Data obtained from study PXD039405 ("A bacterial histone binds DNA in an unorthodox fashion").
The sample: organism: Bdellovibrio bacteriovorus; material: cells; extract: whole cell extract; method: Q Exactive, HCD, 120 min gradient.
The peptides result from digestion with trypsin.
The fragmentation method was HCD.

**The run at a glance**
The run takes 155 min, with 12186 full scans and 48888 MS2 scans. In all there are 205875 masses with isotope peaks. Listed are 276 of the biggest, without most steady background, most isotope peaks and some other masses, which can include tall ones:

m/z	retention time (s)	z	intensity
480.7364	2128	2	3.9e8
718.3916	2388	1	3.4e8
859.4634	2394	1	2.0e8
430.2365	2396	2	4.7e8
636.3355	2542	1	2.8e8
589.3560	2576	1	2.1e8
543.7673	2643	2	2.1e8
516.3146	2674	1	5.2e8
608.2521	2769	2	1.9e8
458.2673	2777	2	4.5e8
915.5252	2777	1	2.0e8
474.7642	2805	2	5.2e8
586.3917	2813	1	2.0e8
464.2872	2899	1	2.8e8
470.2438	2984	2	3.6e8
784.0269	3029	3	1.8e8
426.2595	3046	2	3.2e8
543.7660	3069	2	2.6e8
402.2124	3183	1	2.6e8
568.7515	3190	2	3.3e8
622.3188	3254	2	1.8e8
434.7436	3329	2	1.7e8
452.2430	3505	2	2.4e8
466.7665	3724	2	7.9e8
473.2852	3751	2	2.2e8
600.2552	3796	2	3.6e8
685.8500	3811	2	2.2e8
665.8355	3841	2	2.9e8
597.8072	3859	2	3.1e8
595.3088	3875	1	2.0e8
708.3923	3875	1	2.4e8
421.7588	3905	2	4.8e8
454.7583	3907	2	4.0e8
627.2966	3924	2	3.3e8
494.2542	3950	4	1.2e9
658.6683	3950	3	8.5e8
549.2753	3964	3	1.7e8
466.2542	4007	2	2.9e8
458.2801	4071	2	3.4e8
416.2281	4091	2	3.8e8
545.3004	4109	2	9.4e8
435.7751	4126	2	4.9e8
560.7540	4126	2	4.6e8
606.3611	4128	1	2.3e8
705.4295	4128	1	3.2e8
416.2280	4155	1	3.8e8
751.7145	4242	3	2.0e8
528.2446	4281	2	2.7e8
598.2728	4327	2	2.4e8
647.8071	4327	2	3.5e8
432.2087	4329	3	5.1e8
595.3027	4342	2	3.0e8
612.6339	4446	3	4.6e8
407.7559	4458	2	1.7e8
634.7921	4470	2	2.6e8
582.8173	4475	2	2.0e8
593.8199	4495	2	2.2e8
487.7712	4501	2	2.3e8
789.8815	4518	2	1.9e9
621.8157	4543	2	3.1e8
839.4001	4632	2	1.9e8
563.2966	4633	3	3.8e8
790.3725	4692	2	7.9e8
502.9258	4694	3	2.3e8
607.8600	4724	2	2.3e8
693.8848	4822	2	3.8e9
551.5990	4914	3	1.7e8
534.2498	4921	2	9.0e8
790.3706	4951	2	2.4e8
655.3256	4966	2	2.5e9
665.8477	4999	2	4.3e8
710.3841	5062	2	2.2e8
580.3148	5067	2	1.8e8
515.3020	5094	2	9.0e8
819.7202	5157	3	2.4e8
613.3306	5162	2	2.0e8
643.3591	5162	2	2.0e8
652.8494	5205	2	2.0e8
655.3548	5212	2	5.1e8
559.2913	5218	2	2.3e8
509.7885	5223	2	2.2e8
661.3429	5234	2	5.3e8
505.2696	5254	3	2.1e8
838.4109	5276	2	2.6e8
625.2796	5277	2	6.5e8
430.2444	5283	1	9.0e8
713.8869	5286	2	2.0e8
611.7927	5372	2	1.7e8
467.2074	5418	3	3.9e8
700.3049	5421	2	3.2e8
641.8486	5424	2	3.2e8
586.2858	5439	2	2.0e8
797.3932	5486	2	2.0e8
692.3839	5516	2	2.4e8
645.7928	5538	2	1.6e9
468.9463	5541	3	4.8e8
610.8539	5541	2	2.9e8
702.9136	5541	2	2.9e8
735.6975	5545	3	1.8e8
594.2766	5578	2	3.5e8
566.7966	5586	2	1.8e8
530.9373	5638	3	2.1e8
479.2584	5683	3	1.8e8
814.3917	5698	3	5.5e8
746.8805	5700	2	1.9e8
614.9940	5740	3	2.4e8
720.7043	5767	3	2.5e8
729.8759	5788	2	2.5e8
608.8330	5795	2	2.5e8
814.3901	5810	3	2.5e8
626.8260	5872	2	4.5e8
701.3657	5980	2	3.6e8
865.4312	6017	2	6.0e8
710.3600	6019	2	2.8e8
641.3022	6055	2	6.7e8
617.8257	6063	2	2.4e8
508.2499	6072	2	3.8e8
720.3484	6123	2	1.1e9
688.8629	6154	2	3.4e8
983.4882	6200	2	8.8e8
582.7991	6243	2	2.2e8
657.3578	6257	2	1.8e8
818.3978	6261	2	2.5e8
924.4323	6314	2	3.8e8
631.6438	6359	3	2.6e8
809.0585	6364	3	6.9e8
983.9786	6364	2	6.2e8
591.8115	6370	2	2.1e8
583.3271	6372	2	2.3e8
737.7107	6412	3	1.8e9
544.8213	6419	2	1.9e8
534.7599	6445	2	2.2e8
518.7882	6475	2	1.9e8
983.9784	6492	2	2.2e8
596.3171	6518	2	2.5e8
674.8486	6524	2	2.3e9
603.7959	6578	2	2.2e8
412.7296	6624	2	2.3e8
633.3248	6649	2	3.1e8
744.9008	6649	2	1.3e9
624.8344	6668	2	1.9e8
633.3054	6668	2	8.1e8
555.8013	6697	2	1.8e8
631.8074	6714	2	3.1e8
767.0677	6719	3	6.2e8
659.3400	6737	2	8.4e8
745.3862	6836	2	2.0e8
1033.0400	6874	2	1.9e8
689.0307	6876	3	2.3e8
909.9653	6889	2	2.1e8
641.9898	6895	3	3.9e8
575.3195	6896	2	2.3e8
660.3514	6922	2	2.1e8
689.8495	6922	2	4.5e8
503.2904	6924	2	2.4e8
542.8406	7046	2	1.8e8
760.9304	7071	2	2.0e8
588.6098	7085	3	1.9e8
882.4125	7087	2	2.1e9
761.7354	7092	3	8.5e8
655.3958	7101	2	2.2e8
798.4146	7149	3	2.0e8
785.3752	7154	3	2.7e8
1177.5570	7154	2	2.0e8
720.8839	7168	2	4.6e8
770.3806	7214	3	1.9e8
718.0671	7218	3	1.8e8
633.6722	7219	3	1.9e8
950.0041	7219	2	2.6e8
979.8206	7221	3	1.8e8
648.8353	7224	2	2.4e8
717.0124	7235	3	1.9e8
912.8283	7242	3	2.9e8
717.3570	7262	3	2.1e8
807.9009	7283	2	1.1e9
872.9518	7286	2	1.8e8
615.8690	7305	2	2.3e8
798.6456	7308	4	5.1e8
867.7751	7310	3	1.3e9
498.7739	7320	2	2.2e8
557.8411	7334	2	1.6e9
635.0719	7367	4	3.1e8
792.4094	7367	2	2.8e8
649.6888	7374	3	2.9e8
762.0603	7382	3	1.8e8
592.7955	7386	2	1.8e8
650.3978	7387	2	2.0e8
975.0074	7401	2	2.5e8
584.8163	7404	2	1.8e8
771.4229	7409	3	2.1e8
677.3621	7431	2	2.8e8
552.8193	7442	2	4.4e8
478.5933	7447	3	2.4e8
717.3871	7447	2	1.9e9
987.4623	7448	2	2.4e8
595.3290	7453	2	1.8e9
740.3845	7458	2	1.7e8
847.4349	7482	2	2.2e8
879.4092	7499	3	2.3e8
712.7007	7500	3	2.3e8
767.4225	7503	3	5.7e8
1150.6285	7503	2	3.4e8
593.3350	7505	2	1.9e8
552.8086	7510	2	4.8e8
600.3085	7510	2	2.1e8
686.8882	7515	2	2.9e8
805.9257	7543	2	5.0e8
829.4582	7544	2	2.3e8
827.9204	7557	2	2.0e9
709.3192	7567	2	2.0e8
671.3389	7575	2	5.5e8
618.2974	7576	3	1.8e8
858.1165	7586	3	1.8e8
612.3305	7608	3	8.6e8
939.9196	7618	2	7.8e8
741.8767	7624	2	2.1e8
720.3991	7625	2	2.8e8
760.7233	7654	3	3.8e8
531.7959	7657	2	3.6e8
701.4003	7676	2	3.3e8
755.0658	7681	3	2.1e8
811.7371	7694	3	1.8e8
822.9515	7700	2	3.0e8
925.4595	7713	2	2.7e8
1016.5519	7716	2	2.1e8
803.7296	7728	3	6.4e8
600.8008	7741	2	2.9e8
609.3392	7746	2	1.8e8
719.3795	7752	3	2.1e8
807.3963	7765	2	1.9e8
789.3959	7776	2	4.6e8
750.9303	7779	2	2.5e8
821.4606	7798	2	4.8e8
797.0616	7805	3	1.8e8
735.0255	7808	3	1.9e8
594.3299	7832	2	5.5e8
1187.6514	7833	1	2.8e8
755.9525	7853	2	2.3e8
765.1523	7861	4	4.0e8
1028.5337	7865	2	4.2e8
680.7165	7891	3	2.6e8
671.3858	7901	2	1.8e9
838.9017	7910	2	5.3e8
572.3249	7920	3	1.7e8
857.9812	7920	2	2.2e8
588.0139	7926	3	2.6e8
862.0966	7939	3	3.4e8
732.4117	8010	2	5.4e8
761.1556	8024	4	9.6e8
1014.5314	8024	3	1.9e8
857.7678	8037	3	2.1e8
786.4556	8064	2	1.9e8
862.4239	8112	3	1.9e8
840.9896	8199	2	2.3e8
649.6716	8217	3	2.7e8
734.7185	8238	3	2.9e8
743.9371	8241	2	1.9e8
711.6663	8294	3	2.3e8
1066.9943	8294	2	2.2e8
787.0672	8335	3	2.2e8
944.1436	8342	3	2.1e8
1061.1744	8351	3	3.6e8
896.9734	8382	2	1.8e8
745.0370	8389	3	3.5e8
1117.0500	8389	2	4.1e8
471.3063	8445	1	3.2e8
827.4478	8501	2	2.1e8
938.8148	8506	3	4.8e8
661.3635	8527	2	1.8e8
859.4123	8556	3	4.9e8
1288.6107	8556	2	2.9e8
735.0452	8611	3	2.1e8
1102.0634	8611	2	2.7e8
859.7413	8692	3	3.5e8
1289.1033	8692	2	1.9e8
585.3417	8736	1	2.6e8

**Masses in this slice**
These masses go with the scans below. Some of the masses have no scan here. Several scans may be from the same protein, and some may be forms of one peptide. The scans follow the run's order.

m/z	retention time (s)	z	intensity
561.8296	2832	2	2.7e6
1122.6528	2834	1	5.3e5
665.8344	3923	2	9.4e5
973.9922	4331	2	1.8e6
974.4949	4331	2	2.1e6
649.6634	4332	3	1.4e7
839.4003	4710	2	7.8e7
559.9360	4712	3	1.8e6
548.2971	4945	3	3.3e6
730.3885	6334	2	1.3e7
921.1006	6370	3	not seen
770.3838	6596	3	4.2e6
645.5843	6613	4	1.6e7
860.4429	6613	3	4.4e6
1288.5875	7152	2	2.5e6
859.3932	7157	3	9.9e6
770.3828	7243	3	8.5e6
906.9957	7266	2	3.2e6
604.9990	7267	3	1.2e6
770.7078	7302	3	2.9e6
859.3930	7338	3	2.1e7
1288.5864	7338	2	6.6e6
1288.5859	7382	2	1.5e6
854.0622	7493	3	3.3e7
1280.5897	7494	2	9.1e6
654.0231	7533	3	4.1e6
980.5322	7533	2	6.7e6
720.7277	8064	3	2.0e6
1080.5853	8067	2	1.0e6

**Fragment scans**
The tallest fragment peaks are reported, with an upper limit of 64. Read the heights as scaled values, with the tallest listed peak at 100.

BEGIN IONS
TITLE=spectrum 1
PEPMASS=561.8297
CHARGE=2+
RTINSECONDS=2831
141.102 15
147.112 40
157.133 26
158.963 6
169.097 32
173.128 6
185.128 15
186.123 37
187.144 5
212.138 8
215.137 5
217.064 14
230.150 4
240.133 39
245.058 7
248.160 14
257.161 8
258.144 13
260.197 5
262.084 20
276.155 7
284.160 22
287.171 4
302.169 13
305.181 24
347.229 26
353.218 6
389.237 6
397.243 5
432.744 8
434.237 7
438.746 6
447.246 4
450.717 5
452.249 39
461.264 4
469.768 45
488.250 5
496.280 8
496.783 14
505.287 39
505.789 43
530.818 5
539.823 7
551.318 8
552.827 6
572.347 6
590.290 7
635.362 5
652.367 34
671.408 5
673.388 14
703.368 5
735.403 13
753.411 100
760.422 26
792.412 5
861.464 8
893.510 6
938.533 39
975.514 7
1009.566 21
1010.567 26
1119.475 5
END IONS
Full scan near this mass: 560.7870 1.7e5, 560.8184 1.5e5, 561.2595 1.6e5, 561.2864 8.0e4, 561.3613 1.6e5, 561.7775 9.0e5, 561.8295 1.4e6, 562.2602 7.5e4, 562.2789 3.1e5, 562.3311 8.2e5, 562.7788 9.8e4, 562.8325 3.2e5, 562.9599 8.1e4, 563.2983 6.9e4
Best hit: IAK[Carbamidomethyl]TTVFGTK 90%
Peaks accounted for: y1 = 147.112, a2 = 157.133, b2 = 185.128, y2-H2O = 230.150, y2 = 248.160, internal AK[Carbamidomethyl] = 257.161, internal TTV-H2O = 284.160, y3-H2O = 287.171, internal TTV = 302.169, y3 = 305.181, b3-NH3 = 353.218, y4-H2O = 434.237, y4 = 452.249, y8++ = 469.768, y9-H2O++ = 496.280, y9++ = 505.287, y9++ iso1 = 505.789, y5 = 551.318, parent-H2O++ = 552.827, y6 = 652.367, b6 = 671.408, y7-H2O = 735.403, y7 = 753.411, y8 = 938.533, y9 = 1009.566, y9 iso1 = 1010.567

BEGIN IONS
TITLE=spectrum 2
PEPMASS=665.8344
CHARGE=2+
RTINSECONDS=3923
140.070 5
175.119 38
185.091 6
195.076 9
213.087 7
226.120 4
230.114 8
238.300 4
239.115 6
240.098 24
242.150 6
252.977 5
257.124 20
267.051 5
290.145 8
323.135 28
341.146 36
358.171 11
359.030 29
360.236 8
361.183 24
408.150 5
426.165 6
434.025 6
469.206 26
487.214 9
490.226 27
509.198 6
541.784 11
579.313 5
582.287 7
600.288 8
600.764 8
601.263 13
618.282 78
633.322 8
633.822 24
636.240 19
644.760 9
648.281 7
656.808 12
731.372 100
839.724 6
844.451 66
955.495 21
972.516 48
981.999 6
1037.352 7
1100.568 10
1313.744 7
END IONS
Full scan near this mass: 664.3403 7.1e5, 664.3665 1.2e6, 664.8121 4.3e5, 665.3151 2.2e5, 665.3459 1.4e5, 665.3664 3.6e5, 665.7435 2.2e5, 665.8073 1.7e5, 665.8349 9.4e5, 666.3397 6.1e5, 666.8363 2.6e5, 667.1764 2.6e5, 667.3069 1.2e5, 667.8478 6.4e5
Best hit: ETQQLIQEADR 99%
Peaks accounted for: y1 = 175.119, b2-H2O = 213.087, internal TQ = 230.114, internal QL = 242.150, internal QQ = 257.124, y2 = 290.145, b3-H2O = 341.146, internal TQQ = 358.171, y3 = 361.183, b4-H2O = 469.206, b4 = 487.214, y4 = 490.226, y9-H2O++ = 541.784, b5-H2O = 582.287, b5 = 600.288, y5-NH3 = 601.263, y5 = 618.282, y6 = 731.372, y7 = 844.451, y8-NH3 = 955.495, y8 = 972.516, y9 = 1100.568

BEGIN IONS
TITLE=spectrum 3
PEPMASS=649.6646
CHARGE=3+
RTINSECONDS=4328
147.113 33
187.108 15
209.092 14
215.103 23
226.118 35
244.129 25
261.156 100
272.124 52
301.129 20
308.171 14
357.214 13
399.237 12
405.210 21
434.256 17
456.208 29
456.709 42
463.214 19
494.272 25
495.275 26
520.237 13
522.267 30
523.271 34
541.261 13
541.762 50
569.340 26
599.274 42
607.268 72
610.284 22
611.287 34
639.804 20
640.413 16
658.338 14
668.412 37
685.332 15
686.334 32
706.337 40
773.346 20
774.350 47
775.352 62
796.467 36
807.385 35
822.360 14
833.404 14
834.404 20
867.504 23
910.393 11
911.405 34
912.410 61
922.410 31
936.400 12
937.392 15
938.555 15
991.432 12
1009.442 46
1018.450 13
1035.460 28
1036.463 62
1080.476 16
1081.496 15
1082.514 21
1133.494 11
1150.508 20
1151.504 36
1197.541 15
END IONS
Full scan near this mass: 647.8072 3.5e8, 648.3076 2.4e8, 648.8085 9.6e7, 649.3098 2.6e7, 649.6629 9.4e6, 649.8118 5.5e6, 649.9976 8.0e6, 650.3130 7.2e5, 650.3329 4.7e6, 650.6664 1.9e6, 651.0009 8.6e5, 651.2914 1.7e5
Best hit: LRELGVQAASDTVSDTER 99%
Peaks accounted for: b3 = 399.237, y3 = 405.210, b8++ = 434.256, y4 = 520.237, b5 = 569.340, y5 = 607.268, a6 = 640.413, b6 = 668.412, y6 = 706.337, b7 = 796.467, y7 = 807.385, b8 = 867.504, y8 = 922.410, y9-H2O = 991.432, y9 = 1009.442, y10 = 1080.476

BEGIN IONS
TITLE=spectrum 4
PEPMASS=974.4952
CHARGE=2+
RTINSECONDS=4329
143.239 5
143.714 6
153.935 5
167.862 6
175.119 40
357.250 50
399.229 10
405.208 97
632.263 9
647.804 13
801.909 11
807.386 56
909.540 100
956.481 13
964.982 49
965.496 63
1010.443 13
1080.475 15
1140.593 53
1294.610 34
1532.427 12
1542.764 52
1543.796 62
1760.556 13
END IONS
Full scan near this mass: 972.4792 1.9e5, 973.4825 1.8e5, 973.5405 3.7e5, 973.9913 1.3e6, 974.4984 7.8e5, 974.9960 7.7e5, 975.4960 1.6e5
Best hit: LRELGVQAASDTVSDTER as its M+1 isotope 90%
Peaks accounted for: y1 = 175.119, b3 = 399.229, y3 = 405.208, y7 = 807.386, parent-H2O++ = 964.982, y10 = 1080.475, b11 = 1140.593, b15 = 1542.764

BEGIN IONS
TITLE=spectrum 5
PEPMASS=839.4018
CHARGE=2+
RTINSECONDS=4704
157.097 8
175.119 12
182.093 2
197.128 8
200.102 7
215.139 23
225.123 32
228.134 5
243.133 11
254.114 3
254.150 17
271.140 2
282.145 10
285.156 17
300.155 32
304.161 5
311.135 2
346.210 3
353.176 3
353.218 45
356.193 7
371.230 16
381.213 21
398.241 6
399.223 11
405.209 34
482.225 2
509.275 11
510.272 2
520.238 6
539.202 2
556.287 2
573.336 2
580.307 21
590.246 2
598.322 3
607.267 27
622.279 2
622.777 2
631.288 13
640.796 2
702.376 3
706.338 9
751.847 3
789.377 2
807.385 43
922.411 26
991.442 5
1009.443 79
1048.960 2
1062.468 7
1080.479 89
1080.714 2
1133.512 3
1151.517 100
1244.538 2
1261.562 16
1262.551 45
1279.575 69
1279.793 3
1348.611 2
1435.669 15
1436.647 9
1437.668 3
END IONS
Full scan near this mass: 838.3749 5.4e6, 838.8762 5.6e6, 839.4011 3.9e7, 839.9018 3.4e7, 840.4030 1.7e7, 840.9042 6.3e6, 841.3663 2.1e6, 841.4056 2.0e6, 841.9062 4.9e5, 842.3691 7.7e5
Relative to scan 3, the neutral mass is about 269.18 Da lighter. The peaks in common include scan 3's y3, y4, y5, y6, y7, y8, y9 and y10. Shifted by that mass: scan 3's b5 to 300.155 (b3 here), b6 to 399.223 (b4 here), b8 to 598.322 (b6 here).
Best hit: ELGVQAASDTVSDTER 99%
Peaks accounted for: internal GV = 157.097, y1 = 175.119, internal QA = 200.102, a2 = 215.139, b2-H2O = 225.123, internal VQ = 228.134, b2 = 243.133, internal QAA = 271.140, b3-H2O = 282.145, internal GVQ = 285.156, b3 = 300.155, y2 = 304.161, internal GVQA = 356.193, a4 = 371.230, b4-H2O = 381.213, internal LGVQ = 398.241, b4 = 399.223, y3 = 405.209, b5-H2O = 509.275, y4 = 520.238, b6-H2O = 580.307, y5-NH3 = 590.246, b6 = 598.322, y5 = 607.267, y12-H2O++ = 631.288, y6 = 706.338, y7-H2O = 789.377, y7 = 807.385, y8 = 922.411, y9 = 1009.443, y10-H2O = 1062.468, y10 = 1080.479, y11-H2O = 1133.512, y11 = 1151.517, y12-H2O = 1261.562, y12-NH3 = 1262.551, y12 = 1279.575, y14 = 1435.669

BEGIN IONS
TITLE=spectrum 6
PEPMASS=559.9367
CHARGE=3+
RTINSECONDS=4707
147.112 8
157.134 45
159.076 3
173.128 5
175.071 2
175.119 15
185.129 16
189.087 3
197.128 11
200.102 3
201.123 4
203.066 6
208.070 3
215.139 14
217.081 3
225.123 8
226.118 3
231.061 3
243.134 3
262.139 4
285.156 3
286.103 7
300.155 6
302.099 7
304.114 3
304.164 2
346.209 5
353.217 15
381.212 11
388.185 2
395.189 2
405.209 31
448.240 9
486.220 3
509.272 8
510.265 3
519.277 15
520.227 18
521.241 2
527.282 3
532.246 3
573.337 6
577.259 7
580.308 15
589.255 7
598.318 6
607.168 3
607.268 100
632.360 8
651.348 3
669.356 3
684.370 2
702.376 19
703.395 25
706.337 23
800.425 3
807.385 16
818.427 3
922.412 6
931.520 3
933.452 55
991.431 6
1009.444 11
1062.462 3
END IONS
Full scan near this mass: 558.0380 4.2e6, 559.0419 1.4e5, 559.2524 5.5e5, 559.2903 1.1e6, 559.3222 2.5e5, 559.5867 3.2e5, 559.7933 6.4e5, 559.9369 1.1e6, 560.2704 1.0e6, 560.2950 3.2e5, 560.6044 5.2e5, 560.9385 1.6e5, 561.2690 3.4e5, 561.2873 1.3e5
The same neutral mass as scan 5, in a different charge state and at about the same time. The peaks in common include scan 5's y1, y2, y3, y5, y6, y7, y8 and y9.
Best hit: ELGVQAASDTVSDTER 99%
Peaks accounted for: internal AS = 159.076, internal TV-CO = 173.128, internal SD-CO = 175.071, y1 = 175.119, internal DT-CO = 189.087, internal QA = 200.102, internal TV = 201.123, internal SD = 203.066, a2 = 215.139, internal DT = 217.081, b2-H2O = 225.123, b2 = 243.134, internal GVQ = 285.156, internal SDT-H2O = 286.103, b3 = 300.155, internal SDT = 304.114, y2 = 304.164, b4-H2O = 381.212, y3-NH3 = 388.185, y7-H2O++ = 395.189, y3 = 405.209, b5-H2O = 509.272, b5 = 527.282, b6-H2O = 580.308, y5-H2O = 589.255, b6 = 598.318, y5 = 607.268, b7-H2O = 651.348, b7 = 669.356, y6 = 706.337, y7 = 807.385, y8 = 922.412, y9-H2O = 991.431, y9 = 1009.444, y10-H2O = 1062.462

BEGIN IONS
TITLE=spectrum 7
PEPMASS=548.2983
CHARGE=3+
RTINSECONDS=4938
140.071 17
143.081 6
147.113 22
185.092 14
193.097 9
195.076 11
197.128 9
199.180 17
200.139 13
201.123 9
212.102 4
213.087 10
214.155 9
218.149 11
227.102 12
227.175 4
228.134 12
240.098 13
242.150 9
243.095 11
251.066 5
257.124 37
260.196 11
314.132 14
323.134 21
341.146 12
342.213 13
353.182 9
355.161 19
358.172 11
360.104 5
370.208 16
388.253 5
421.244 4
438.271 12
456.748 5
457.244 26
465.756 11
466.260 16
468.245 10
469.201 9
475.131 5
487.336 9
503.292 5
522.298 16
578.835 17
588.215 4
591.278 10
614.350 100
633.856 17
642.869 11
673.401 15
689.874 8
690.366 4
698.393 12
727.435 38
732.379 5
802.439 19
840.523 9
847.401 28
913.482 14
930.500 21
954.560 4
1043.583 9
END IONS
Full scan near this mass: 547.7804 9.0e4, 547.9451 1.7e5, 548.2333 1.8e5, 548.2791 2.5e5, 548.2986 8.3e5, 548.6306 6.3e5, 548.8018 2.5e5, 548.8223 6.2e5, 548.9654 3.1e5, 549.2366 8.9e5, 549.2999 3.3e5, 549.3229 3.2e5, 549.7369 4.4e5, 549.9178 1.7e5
Relative to scan 2, this peptide measures about 312.22 Da heavier. Shifted by that mass: scan 2's y1 to 487.336 (y4 here), y3 to 673.401 (y6 here), y4 to 802.439 (y7 here), y5 to 930.500 (y8 here), y6 to 1043.583 (y9 here).
Best hit: ETQQLIQEADRIAK 99%
Peaks accounted for: y1 = 147.113, y2-H2O = 200.139, y2-NH3 = 201.123, b2-H2O = 213.087, y2 = 218.149, b3-H2O = 341.146, internal TQQ = 358.172, y8-H2O++ = 456.748, y8-NH3++ = 457.244, y8++ = 465.756, b4-H2O = 469.201, y4 = 487.336, y9++ = 522.298, y10++ = 578.835, y11-H2O++ = 633.856, y11++ = 642.869, y6 = 673.401, y12-NH3++ = 698.393, y7 = 802.439, y8-NH3 = 913.482, y8 = 930.500, y9 = 1043.583
Another precursor seems to contribute: AANLLPEQIK (2+), giving b2 = 143.081, b3 = 257.124, y2 = 260.196, b4 = 370.208, y3 = 388.253, y5 = 614.350, y6 = 727.435, y7 = 840.523, y8 = 954.560

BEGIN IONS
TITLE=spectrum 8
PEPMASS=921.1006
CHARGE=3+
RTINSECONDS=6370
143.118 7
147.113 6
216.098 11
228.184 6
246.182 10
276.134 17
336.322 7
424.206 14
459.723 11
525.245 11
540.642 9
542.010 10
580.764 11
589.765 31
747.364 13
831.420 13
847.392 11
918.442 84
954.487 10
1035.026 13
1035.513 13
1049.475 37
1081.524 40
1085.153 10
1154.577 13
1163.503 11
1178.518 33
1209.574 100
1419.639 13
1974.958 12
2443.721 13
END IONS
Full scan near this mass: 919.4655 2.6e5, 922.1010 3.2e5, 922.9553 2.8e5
Best hit: K[Carbamidomethyl]M[Oxidation]LDGTAGAMEFQVGAYSDENNVIK 40%
Peaks accounted for: y1 = 147.113, internal FQ = 276.134, b8++ = 424.206, b9++ = 459.723, b10++ = 525.245, b11-H2O++ = 580.764, b11++ = 589.765, y7 = 831.420, b8 = 847.392, b9 = 918.442, b10 = 1049.475, y9 = 1081.524, b11 = 1178.518, y11 = 1209.574

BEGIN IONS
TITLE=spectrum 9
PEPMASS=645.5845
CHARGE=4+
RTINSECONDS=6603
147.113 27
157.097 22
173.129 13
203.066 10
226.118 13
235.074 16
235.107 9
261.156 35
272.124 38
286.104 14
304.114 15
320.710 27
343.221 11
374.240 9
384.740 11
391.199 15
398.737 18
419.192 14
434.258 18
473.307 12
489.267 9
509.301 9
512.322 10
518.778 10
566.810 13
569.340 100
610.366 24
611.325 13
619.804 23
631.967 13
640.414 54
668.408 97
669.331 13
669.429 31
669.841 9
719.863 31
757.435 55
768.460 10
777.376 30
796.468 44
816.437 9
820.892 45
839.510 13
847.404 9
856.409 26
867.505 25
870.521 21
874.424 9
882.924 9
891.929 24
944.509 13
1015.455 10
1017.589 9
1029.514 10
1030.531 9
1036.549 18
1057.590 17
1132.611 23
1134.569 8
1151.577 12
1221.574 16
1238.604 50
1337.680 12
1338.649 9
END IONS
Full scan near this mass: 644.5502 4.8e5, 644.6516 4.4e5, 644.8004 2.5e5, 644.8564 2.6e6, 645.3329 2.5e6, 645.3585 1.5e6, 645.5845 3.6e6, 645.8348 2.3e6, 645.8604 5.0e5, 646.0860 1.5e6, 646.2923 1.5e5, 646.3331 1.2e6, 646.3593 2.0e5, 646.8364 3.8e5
Best hit: LRELGVQAASDTVSDTEREFLNK as its M+1 isotope 99%
Peaks accounted for: y1 = 147.113, internal GV = 157.097, internal SD = 203.066, y2 = 261.156, internal SDT-H2O = 286.104, internal SDT = 304.114, y3 = 374.240, b7++ = 398.737, b8++ = 434.258, b4 = 512.322, y8++ = 518.778, b5 = 569.340, y10++ = 619.804, a6 = 640.414, b6 = 668.408, y12++ = 719.863, y13++ = 777.376, b7 = 796.468, y14++ = 820.892, a8 = 839.510, y15-H2O++ = 847.404, y15++ = 856.409, b8 = 867.505, y16-H2O++ = 882.924, y16++ = 891.929, b19++ = 1029.514, y8 = 1036.549, y9 = 1151.577, y10-NH3 = 1221.574, y10 = 1238.604, y11 = 1337.680

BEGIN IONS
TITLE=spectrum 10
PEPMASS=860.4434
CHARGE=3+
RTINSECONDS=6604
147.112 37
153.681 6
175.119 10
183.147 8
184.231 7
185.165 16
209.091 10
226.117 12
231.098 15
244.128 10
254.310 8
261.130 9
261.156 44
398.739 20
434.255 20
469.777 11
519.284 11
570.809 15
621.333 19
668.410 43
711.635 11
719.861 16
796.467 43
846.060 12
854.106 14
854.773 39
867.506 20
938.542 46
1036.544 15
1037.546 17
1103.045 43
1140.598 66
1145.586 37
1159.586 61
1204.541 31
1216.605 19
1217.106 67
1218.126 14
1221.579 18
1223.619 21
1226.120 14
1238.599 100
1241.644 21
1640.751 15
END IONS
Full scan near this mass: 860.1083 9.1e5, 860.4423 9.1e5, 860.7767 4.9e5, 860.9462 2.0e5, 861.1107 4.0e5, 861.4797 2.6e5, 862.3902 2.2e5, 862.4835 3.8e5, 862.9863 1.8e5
Best hit: LRELGVQAASDTVSDTEREFLNK as its M+1 isotope 99%
Peaks accounted for: y1 = 147.112, internal TE = 231.098, y2-NH3 = 244.128, y2 = 261.156, b7++ = 398.739, b8++ = 434.255, b9++ = 469.777, b11++ = 570.809, b12++ = 621.333, b6 = 668.410, y12++ = 719.861, b7 = 796.467, parent-H2O+++ = 854.106, b8 = 867.506, b9 = 938.542, y8 = 1036.544, y8 iso1 = 1037.546, b20++ = 1103.045, b11 = 1140.598, b21++ = 1159.586, b22++ = 1216.605, b22++ iso1 = 1217.106, y10-NH3 = 1221.579, b12-H2O = 1223.619, y10 = 1238.599, b12 = 1241.644, y14 = 1640.751

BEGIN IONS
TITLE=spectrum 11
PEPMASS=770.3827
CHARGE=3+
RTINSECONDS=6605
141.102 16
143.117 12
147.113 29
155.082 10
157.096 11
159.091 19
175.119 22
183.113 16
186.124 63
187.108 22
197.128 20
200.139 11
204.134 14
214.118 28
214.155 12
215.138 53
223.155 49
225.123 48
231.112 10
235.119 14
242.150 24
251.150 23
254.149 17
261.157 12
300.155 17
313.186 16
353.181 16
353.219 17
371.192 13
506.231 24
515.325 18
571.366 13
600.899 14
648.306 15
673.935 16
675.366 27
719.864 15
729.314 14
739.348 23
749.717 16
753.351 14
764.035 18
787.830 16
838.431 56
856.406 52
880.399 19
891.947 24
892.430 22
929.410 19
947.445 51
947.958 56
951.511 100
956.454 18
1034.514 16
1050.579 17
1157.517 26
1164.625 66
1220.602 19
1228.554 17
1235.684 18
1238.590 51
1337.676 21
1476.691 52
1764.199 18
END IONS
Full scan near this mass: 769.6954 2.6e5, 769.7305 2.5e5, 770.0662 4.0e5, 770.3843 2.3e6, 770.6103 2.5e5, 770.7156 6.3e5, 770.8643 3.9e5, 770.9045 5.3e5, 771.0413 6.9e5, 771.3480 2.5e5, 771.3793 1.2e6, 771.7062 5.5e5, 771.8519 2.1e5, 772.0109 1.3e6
Against scan 5, this peptide measures about 631.34 Da heavier. The peaks in common include that scan's b3. Shifted by that mass: that scan's y5 to 1238.590 (y10 here), y6 to 1337.676 (y11 here).
Best hit: ELGVQAASDTVSDTEREFLNK 90%
Peaks accounted for: y1 = 147.113, a2 = 215.138, b2-H2O = 225.123, y2 = 261.157, b3 = 300.155, y12++ = 719.864, b8-NH3 = 739.348, y15++ = 856.406, y16++ = 891.947, y17-NH3++ = 947.445, y10-H2O = 1220.602, y10 = 1238.590, y11 = 1337.676

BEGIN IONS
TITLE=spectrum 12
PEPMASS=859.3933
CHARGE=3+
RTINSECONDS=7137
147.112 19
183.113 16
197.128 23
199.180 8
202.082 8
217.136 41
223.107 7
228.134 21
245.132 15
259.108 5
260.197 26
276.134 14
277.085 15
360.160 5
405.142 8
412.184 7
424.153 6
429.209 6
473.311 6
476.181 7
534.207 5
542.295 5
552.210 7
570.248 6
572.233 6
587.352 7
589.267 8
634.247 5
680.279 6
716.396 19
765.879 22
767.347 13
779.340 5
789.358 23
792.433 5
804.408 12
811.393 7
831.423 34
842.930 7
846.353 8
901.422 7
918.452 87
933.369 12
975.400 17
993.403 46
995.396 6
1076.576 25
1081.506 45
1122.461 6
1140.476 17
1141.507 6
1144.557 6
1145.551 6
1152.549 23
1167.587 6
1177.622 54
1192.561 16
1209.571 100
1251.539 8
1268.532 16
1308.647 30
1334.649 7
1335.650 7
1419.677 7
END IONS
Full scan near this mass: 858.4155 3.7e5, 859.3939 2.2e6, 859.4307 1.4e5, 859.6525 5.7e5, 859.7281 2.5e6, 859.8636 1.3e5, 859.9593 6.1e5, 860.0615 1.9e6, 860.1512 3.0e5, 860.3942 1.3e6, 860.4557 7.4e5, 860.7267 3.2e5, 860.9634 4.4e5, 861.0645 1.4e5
Best hit: MLDGTAGAM[Oxidation]EFQVGAYSDENNVIK 99%
Peaks accounted for: y1 = 147.112, a2 = 217.136, b2 = 245.132, y2 = 260.197, internal FQ = 276.134, internal M[Oxidation]E = 277.085, b3 = 360.160, internal GAM[Oxidation]E = 405.142, internal M[Oxidation]EF = 424.153, y4 = 473.311, internal M[Oxidation]EFQ = 552.210, y5 = 587.352, b6 = 589.267, y6 = 716.396, y7 = 831.423, b9-H2O = 846.353, y8-NH3 = 901.422, y8 = 918.452, b10-H2O = 975.400, b10 = 993.403, y9 = 1081.506, b11-H2O = 1122.461, b11 = 1140.476, y10 = 1152.549, y11-NH3 = 1192.561, y11 = 1209.571, b12 = 1268.532, y12 = 1308.647, y13-NH3 = 1419.677
Another precursor seems to contribute: INSNITGNLNFAAELK (2+), giving b2 = 228.134, b4 = 429.209, b5 = 542.295, y10 = 1076.576, y11 = 1177.622

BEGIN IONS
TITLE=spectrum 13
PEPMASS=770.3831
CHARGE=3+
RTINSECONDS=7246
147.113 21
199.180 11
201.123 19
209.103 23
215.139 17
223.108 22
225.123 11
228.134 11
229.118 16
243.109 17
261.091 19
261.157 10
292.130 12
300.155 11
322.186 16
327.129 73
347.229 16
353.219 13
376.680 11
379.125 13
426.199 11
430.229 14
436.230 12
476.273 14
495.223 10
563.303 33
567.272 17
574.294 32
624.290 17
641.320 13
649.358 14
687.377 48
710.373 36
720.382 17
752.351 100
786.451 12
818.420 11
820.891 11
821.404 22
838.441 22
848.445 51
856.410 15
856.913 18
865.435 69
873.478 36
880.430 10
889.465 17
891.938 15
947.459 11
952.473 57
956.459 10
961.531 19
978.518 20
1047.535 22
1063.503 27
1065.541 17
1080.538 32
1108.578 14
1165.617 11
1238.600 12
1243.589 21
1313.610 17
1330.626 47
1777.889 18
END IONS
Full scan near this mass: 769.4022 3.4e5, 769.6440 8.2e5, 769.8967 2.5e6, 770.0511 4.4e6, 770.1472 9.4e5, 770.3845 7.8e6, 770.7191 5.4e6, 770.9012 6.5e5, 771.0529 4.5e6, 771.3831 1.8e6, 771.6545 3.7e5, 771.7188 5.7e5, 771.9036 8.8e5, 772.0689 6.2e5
Best hit: AHLNMGQLLSYQNQFSESLK as its M+1 isotope 90%
Peaks accounted for: y1 = 147.113, internal LS = 201.123, b2 = 209.103, internal LN = 228.134, internal QN = 243.109, internal YQ = 292.130, b3 = 322.186, y3 = 347.229, b7++ = 376.680, b4 = 436.230, y4 = 476.273, y5 = 563.303, b5 = 567.272, b6 = 624.290, y6 = 710.373, b7 = 752.351, y7-NH3 = 821.404, b8 = 865.435, y8 = 952.473, b9 = 978.518, b10-H2O = 1047.535, y9-NH3 = 1063.503, b10 = 1065.541, y9 = 1080.538, y10 = 1243.589, y11-NH3 = 1313.610, y11 = 1330.626

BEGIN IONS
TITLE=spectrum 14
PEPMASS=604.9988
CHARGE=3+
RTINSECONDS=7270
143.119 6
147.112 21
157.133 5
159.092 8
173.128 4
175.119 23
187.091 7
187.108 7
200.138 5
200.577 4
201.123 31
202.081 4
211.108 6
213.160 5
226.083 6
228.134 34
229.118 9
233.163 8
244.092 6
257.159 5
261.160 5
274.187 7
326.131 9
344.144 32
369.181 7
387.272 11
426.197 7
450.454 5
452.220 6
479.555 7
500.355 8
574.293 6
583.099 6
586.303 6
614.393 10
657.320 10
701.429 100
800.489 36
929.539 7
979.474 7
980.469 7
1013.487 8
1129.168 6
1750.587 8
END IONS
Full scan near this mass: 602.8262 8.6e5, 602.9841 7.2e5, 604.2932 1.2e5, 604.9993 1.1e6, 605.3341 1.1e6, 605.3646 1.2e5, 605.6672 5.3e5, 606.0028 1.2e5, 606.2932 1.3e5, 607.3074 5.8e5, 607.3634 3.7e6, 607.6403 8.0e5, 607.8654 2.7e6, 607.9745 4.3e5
Best hit: VQVSEGGLNEVSNILVR 99%
Peaks accounted for: y1 = 175.119, internal VS = 187.108, a2 = 200.138, internal EV-CO = 201.123, internal SN = 202.081, b2-NH3 = 211.108, internal LV = 213.160, internal NE-H2O = 226.083, b2 = 228.134, internal EV = 229.118, internal NE = 244.092, y2-NH3 = 257.159, y2 = 274.187, y3 = 387.272, y4 = 500.355, y5 = 614.393, b7 = 657.320, y6 = 701.429, y7 = 800.489, y8 = 929.539, b10 = 1013.487

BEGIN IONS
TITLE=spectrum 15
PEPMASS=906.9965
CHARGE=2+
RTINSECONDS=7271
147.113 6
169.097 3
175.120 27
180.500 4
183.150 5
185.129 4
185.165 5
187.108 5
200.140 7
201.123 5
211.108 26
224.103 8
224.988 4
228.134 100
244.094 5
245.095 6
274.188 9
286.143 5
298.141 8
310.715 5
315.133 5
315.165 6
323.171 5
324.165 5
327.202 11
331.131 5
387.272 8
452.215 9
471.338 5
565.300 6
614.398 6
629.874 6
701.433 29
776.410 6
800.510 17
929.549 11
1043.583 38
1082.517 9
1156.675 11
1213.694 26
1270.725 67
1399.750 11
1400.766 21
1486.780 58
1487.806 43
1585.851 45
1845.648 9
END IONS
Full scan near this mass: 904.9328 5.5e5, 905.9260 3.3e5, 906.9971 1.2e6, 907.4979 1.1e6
Same neutral mass as scan 14, in a different charge state and at about the same time. The peaks in common include scan 14's b2, y1, y2, y3, y5, y6 and y8.
Best hit: VQVSEGGLNEVSNILVR 99%
Peaks accounted for: internal VS-H2O = 169.097, y1 = 175.120, internal VS = 187.108, a2 = 200.140, b2-NH3 = 211.108, b2 = 228.134, internal NE = 244.094, y2 = 274.188, internal QVS = 315.165, b3 = 327.202, y3 = 387.272, y5 = 614.398, y6 = 701.433, y7 = 800.510, y8 = 929.549, y9 = 1043.583, y10 = 1156.675, y11 = 1213.694, y12 = 1270.725, y13 = 1399.750, y14 = 1486.780, y15 = 1585.851

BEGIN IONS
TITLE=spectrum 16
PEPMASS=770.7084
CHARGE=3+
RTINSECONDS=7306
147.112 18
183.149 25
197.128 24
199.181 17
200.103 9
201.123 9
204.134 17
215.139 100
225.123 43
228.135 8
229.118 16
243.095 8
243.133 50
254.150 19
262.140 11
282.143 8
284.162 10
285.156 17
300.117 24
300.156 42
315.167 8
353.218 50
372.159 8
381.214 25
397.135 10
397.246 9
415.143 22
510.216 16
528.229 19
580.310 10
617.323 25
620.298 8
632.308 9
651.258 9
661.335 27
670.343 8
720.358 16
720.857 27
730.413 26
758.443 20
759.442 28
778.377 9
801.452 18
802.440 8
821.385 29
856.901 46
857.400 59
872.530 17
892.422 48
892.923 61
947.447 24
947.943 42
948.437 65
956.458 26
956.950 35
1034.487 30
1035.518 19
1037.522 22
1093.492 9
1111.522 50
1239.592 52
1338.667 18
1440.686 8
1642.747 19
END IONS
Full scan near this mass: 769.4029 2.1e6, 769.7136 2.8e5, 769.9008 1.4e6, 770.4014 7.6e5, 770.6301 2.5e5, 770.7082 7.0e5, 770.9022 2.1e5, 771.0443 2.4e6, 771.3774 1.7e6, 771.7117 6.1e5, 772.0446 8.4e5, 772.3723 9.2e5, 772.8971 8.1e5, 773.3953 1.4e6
Against scan 11, the neutral mass is about 0.98 Da heavier. Shared peaks include scan 11's b3 and y1. Shifted by that mass, divided by the ion's charge: that scan's y2 to 262.140, y10 to 1239.592, y11 to 1338.667, y12++ to 720.358, y15++ to 856.901.
Best hit: ELGVQAASDTVSDTEREFLN[Deamidated]K 99%
Peaks accounted for: y1 = 147.112, internal QA = 200.103, internal TV = 201.123, a2 = 215.139, b2-H2O = 225.123, internal VQ = 228.135, internal LN[Deamidated] = 229.118, b2 = 243.133, y2 = 262.140, b3-H2O = 282.143, internal GVQ = 285.156, b3 = 300.156, b4-H2O = 381.214, b6-H2O = 580.310, y10++ = 620.298, y12++ = 720.358, y12++ iso1 = 720.857, y14++ = 821.385, y15++ = 856.901, y15++ iso1 = 857.400, y16++ = 892.422, y16++ iso1 = 892.923, y17-H2O++ = 947.447, y17-NH3++ = 947.943, y17-NH3++ iso1 = 948.437, y17++ = 956.458, y19++ = 1034.487, y8 = 1037.522, y10 = 1239.592, y11 = 1338.667, b16-NH3 = 1642.747

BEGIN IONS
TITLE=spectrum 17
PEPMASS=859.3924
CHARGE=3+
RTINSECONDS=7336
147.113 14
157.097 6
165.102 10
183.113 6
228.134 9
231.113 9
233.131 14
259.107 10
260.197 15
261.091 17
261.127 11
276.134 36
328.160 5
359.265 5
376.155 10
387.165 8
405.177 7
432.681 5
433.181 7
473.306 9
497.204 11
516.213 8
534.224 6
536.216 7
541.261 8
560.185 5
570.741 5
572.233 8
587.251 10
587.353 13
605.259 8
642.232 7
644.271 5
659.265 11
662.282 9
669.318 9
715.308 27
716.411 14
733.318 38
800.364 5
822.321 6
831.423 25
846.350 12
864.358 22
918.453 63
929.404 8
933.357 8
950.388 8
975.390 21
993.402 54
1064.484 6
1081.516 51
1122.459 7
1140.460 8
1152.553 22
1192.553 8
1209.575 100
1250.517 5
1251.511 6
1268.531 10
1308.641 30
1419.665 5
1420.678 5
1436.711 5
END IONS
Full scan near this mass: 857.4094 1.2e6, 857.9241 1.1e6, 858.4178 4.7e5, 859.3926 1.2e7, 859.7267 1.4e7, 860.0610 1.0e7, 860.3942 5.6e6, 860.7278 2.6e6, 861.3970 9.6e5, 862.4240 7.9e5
The same precursor as scan 12, but 3 min later. A modification may sit on another residue here, which would move the fragments between the two sites. Recurring here: that scan's y4, y5, y7, y8, y9, y10, y11 and y12.
Best hit: M[Oxidation]LDGTAGAMEFQVGAYSDENNVIK 99%
Peaks accounted for: y1 = 147.113, internal VG = 157.097, internal QV = 228.134, a2 = 233.131, y2 = 260.197, internal ME = 261.091, b2 = 261.127, internal FQ = 276.134, internal NNV = 328.160, y3 = 359.265, b3 = 376.155, internal EFQ-H2O = 387.165, internal EFQ = 405.177, y4 = 473.306, b5-H2O = 516.213, b5 = 534.224, internal MEFQ = 536.216, y9++ = 541.261, b6-H2O = 587.251, y5 = 587.353, b6 = 605.259, b7-H2O = 644.271, b7 = 662.282, b8-CH4SO = 669.318, b8-H2O = 715.308, b8 = 733.318, b9-CH4SO = 800.364, y7 = 831.423, b9-H2O = 846.350, b9 = 864.358, y8 = 918.453, b10-CH4SO = 929.404, b10-H2O = 975.390, b10 = 993.402, y9-NH3 = 1064.484, y9 = 1081.516, b11-H2O = 1122.459, b11 = 1140.460, y10 = 1152.553, y11-NH3 = 1192.553, y11 = 1209.575, b12-H2O = 1250.517, b12-NH3 = 1251.511, b12 = 1268.531, y12 = 1308.641, y13-NH3 = 1419.665, y13-NH3 iso1 = 1420.678, y13 = 1436.711

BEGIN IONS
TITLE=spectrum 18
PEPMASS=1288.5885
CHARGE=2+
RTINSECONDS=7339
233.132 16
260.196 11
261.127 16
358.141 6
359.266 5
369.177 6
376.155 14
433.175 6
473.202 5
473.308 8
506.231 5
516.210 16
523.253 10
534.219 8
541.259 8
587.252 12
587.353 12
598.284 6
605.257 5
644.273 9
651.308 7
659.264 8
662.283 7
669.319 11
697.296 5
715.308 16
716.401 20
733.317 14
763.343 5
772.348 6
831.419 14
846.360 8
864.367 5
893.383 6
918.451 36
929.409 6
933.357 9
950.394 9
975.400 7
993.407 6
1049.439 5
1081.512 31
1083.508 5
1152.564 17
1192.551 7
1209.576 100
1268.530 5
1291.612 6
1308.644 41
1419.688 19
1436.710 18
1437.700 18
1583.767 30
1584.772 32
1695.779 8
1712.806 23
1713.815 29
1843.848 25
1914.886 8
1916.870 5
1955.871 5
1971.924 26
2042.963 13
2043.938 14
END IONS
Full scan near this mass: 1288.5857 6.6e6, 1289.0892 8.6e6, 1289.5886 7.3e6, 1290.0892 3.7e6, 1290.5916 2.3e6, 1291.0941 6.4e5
The same neutral mass as scan 12, in a different charge state, but 3 min later. A modification may sit on another residue here, which would move the fragments between the two sites. Recurring here: that scan's y5, y6, y7, y8, y9, y10, y11 and y12.
Best hit: M[Oxidation]LDGTAGAMEFQVGAYSDENNVIK 99%
Peaks accounted for: a2 = 233.132, y2 = 260.196, b2 = 261.127, b3-H2O = 358.141, y3 = 359.266, b4-CH4SO = 369.177, b3 = 376.155, b4 = 433.175, y4 = 473.308, a5 = 506.231, b5-H2O = 516.210, b5 = 534.219, b6-CH4SO = 541.259, b6-H2O = 587.252, y5 = 587.353, b7-CH4SO = 598.284, b6 = 605.257, b7-H2O = 644.273, b7 = 662.283, b8-CH4SO = 669.319, b8-H2O = 715.308, y6 = 716.401, b8 = 733.317, y7 = 831.419, b9-H2O = 846.360, b9 = 864.367, y8 = 918.451, b10-CH4SO = 929.409, b10-H2O = 975.400, b10 = 993.407, y9 = 1081.512, y10 = 1152.564, y11-NH3 = 1192.551, y11 = 1209.576, b12 = 1268.530, y12-NH3 = 1291.612, y12 = 1308.644, y13-NH3 = 1419.688, y13 = 1436.710, y14 = 1583.767, y14 iso1 = 1584.772, y15-NH3 = 1695.779, y15 = 1712.806, y15 iso1 = 1713.815, y16 = 1843.848, y17 = 1914.886, y18 = 1971.924, y19 = 2042.963

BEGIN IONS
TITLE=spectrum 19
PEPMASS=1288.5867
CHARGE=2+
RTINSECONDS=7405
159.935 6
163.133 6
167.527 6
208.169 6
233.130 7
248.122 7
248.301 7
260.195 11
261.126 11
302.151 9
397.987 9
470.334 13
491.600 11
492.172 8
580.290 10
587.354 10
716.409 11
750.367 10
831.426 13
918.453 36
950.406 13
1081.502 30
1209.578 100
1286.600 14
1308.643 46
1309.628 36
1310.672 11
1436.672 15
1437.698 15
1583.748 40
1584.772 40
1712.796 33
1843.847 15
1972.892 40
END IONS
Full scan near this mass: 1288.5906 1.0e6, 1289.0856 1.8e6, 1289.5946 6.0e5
The same neutral mass as scan 12, in a different charge state, but 4 min later. A modification may sit on another residue here, which would move the fragments between the two sites. The peaks in common include scan 12's y2, y5, y7, y8, y9, y11 and y12.
Best hit: M[Oxidation]LDGTAGAMEFQVGAYSDENNVIK 90%
Peaks accounted for: a2 = 233.130, y2 = 260.195, b2 = 261.126, y5 = 587.354, y7 = 831.426, y8 = 918.453, y9 = 1081.502, y11 = 1209.578, y12 = 1308.643, y14 = 1583.748, y15 = 1712.796, y16 = 1843.847

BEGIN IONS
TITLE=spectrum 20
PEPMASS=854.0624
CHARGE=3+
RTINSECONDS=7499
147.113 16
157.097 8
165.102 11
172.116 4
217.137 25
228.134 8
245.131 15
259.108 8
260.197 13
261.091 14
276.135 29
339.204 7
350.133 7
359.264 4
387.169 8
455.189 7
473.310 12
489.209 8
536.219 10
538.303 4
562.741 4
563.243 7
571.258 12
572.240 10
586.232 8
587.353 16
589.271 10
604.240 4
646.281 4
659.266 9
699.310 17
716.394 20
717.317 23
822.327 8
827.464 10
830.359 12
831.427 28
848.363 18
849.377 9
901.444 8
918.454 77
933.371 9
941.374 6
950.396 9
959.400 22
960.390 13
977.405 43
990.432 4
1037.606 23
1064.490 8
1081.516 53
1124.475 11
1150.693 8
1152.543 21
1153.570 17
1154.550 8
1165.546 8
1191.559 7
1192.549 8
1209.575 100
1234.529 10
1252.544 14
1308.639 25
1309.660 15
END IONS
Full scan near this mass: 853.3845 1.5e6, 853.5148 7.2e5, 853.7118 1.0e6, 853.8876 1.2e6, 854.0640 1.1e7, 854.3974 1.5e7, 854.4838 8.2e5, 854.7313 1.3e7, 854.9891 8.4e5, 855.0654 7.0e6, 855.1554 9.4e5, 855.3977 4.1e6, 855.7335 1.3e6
Relative to scan 17, this peptide measures about 15.99 Da lighter. The peaks in common include that scan's y4, y5, y7, y8, y9, y10, y11 and y12. Shifted by that mass: scan 17's b2 to 245.131, b6 to 589.271, b7 to 646.281, b8 to 717.317, b9 to 848.363.
Best hit: MLDGTAGAMEFQVGAYSDENNVIK 99%
Peaks accounted for: y1 = 147.113, internal VG = 157.097, a2 = 217.137, internal QV = 228.134, b2 = 245.131, y2 = 260.197, internal ME = 261.091, internal FQ = 276.135, y3 = 359.264, y4 = 473.310, internal MEFQ = 536.219, b6-H2O = 571.258, y5 = 587.353, b6 = 589.271, b7 = 646.281, b8-H2O = 699.310, y6 = 716.394, b8 = 717.317, b9-H2O = 830.359, y7 = 831.427, b9 = 848.363, y8-NH3 = 901.444, y8 = 918.454, b10-H2O = 959.400, b10 = 977.405, y9-NH3 = 1064.490, y9 = 1081.516, b11 = 1124.475, y10 = 1152.543, y11-H2O = 1191.559, y11-NH3 = 1192.549, y11 = 1209.575, b12-H2O = 1234.529, b12 = 1252.544, y12 = 1308.639

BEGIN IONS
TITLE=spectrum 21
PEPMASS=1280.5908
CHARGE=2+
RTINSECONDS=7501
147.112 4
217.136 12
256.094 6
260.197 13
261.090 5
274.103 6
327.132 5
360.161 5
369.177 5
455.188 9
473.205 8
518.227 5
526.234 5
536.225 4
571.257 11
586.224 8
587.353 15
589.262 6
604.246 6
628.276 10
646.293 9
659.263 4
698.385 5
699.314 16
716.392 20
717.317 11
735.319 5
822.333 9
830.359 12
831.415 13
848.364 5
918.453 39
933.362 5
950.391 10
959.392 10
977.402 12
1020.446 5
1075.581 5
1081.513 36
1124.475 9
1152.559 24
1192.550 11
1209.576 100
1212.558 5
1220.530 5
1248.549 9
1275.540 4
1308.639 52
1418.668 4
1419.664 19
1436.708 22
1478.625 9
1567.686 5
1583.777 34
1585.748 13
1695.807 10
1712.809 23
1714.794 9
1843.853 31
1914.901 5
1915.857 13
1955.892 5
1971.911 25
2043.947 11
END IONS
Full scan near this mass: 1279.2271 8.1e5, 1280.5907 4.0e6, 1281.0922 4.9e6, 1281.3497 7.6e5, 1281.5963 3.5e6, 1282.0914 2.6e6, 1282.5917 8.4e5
The same neutral mass as scan 20, at another charge and at about the same time. Recurring here: scan 20's y5, y6, y7, y8, y9, y10, y11 and y12.
Best hit: MLDGTAGAMEFQVGAYSDENNVIK 99%
Peaks accounted for: y1 = 147.112, a2 = 217.136, internal DGT-H2O = 256.094, y2 = 260.197, internal ME = 261.090, internal DGT = 274.103, b3 = 360.161, b5 = 518.227, b6-H2O = 571.257, y5 = 587.353, b6 = 589.262, b7-H2O = 628.276, b7 = 646.293, y6-H2O = 698.385, b8-H2O = 699.314, y6 = 716.392, b8 = 717.317, b9-H2O = 830.359, y7 = 831.415, b9 = 848.364, y8 = 918.453, b10-H2O = 959.392, b10 = 977.402, y9 = 1081.513, b11 = 1124.475, y10 = 1152.559, y11-NH3 = 1192.550, y11 = 1209.576, y12 = 1308.639, y13-H2O = 1418.668, y13-NH3 = 1419.664, y13 = 1436.708, y14 = 1583.777, y15-NH3 = 1695.807, y15 = 1712.809, y16 = 1843.853, y17 = 1914.901, y18 = 1971.911

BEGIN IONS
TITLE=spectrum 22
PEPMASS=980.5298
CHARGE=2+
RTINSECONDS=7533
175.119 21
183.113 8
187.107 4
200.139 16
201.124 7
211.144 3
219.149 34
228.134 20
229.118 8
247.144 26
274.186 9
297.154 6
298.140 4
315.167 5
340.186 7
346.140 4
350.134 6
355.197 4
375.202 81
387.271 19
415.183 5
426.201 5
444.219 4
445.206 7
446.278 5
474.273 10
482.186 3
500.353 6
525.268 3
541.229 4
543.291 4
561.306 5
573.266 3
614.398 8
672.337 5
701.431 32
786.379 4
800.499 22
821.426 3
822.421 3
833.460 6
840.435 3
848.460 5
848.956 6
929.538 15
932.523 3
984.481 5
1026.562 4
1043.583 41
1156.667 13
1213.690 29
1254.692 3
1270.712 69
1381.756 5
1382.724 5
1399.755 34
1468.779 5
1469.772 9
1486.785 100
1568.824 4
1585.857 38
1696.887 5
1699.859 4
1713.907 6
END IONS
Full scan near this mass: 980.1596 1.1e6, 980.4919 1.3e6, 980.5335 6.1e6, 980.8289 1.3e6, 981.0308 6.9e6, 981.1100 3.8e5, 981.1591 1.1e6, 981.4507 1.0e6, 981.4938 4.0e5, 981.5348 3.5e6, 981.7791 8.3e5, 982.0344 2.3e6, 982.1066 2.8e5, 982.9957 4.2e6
Against scan 15, the neutral mass is about 147.07 Da heavier. The peaks in common include that scan's y8, y9, y10, y11, y12, y13, y14 and y15. Moved by the same mass: that scan's b2 to 375.202 (b3 here), b3 to 474.273 (b4 here).
Best hit: FVQVSEGGLNEVSNILVR 99%
Peaks accounted for: y1 = 175.119, internal VS = 187.107, internal VQ-CO = 200.139, internal EV-CO = 201.124, a2 = 219.149, internal VQ = 228.134, internal EV = 229.118, b2 = 247.144, y2 = 274.186, internal QVS-H2O = 297.154, internal QVS = 315.167, b3 = 375.202, y3 = 387.271, a4 = 446.278, b4 = 474.273, y4 = 500.353, b5-H2O = 543.291, b5 = 561.306, y5 = 614.398, b6-H2O = 672.337, y6 = 701.431, b8-H2O = 786.379, y7 = 800.499, y16-H2O++ = 848.460, y16-H2O++ iso1 = 848.956, y8 = 929.538, y9-NH3 = 1026.562, y9 = 1043.583, y10 = 1156.667, y11 = 1213.690, y12 = 1270.712, y13-NH3 = 1382.724, y13 = 1399.755, y14-H2O = 1468.779, y14 = 1486.785, y15-NH3 = 1568.824, y15 = 1585.857, y16-NH3 = 1696.887, y16 = 1713.907

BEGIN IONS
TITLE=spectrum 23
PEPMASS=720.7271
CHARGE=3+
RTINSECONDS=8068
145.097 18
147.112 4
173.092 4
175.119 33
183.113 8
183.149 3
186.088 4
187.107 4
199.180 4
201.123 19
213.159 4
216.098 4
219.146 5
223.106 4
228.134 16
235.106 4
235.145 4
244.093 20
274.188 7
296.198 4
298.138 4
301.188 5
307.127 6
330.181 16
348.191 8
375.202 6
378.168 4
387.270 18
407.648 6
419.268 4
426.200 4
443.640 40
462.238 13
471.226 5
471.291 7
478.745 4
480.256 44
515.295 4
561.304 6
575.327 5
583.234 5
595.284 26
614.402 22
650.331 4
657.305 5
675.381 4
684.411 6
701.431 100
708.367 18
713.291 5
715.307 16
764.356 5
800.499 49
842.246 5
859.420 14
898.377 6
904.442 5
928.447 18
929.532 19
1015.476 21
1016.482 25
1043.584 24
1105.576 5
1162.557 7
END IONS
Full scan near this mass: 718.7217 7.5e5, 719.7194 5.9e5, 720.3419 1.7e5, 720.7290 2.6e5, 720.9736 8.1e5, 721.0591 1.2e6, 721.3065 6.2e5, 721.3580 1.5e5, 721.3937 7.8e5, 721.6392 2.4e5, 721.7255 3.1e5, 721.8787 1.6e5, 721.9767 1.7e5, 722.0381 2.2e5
Compared with scan 22, the neutral mass is about 200.11 Da heavier. The peaks in common include that scan's y1, y2, y3, y5, y6, y7, y8 and y9.
Best hit: ISFVQVSEGGLNEVSNILVR 99%
Peaks accounted for: y1 = 175.119, b2-H2O = 183.113, internal VS = 187.107, b2 = 201.123, internal LV = 213.159, internal NE-CO = 216.098, internal VQ = 228.134, internal SF = 235.106, internal NE = 244.093, y2 = 274.188, b3-H2O = 330.181, b3 = 348.191, internal FVQ = 375.202, y3 = 387.270, internal SFVQ = 462.238, y5 = 614.402, y6-NH3 = 684.411, y6 = 701.431, y7 = 800.499, y8 = 929.532, y9 = 1043.584

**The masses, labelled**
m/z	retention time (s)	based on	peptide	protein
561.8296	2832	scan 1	IAK[Carbamidomethyl]TTVFGTK	fliC1
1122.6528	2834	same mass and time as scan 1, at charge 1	IAK[Carbamidomethyl]TTVFGTK	fliC1
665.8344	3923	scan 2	ETQQLIQEADR	fliC1
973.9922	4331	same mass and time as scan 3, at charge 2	LRELGVQAASDTVSDTER	fliC1
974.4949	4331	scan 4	LRELGVQAASDTVSDTER as its M+1 isotope	fliC1
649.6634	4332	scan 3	LRELGVQAASDTVSDTER	fliC1
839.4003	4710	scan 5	ELGVQAASDTVSDTER	fliC1
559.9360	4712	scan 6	ELGVQAASDTVSDTER	fliC1
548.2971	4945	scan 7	ETQQLIQEADRIAK	fliC1
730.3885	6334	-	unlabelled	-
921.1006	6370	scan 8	K[Carbamidomethyl]M[Oxidation]LDGTAGAMEFQVGAYSDENNVIK (only a guess)	fliC1, if the peptide is right
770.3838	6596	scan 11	ELGVQAASDTVSDTEREFLNK	fliC1
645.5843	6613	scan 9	LRELGVQAASDTVSDTEREFLNK as its M+1 isotope	fliC1
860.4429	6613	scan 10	LRELGVQAASDTVSDTEREFLNK as its M+1 isotope	fliC1
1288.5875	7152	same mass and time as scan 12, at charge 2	MLDGTAGAM[Oxidation]EFQVGAYSDENNVIK	fliC1
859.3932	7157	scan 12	MLDGTAGAM[Oxidation]EFQVGAYSDENNVIK	fliC1
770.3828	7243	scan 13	AHLNMGQLLSYQNQFSESLK as its M+1 isotope	-
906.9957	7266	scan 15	VQVSEGGLNEVSNILVR	fliC1
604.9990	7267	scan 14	VQVSEGGLNEVSNILVR	fliC1
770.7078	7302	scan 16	ELGVQAASDTVSDTEREFLN[Deamidated]K	fliC1
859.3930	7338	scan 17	M[Oxidation]LDGTAGAMEFQVGAYSDENNVIK	fliC1
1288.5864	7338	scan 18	M[Oxidation]LDGTAGAMEFQVGAYSDENNVIK	fliC1
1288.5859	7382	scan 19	M[Oxidation]LDGTAGAMEFQVGAYSDENNVIK	fliC1
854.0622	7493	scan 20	MLDGTAGAMEFQVGAYSDENNVIK	fliC1
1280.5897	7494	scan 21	MLDGTAGAMEFQVGAYSDENNVIK	fliC1
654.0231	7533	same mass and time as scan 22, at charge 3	FVQVSEGGLNEVSNILVR	fliC1
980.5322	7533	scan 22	FVQVSEGGLNEVSNILVR	fliC1
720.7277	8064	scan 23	ISFVQVSEGGLNEVSNILVR	fliC1
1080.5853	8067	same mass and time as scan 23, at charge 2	ISFVQVSEGGLNEVSNILVR	fliC1

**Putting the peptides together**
- Scans 1, 2, 3, 4, 5, 6, 7, 9, 10, 11, 12, 14, 15, 16, 17, 18, 19, 20, 21, 22 and 23: 11 peptides of Flagellin (fliC1, Q5W1M9). These scans cover residues 72-135 and 137-160 of its 274 residues. Scan 8 may belong here too.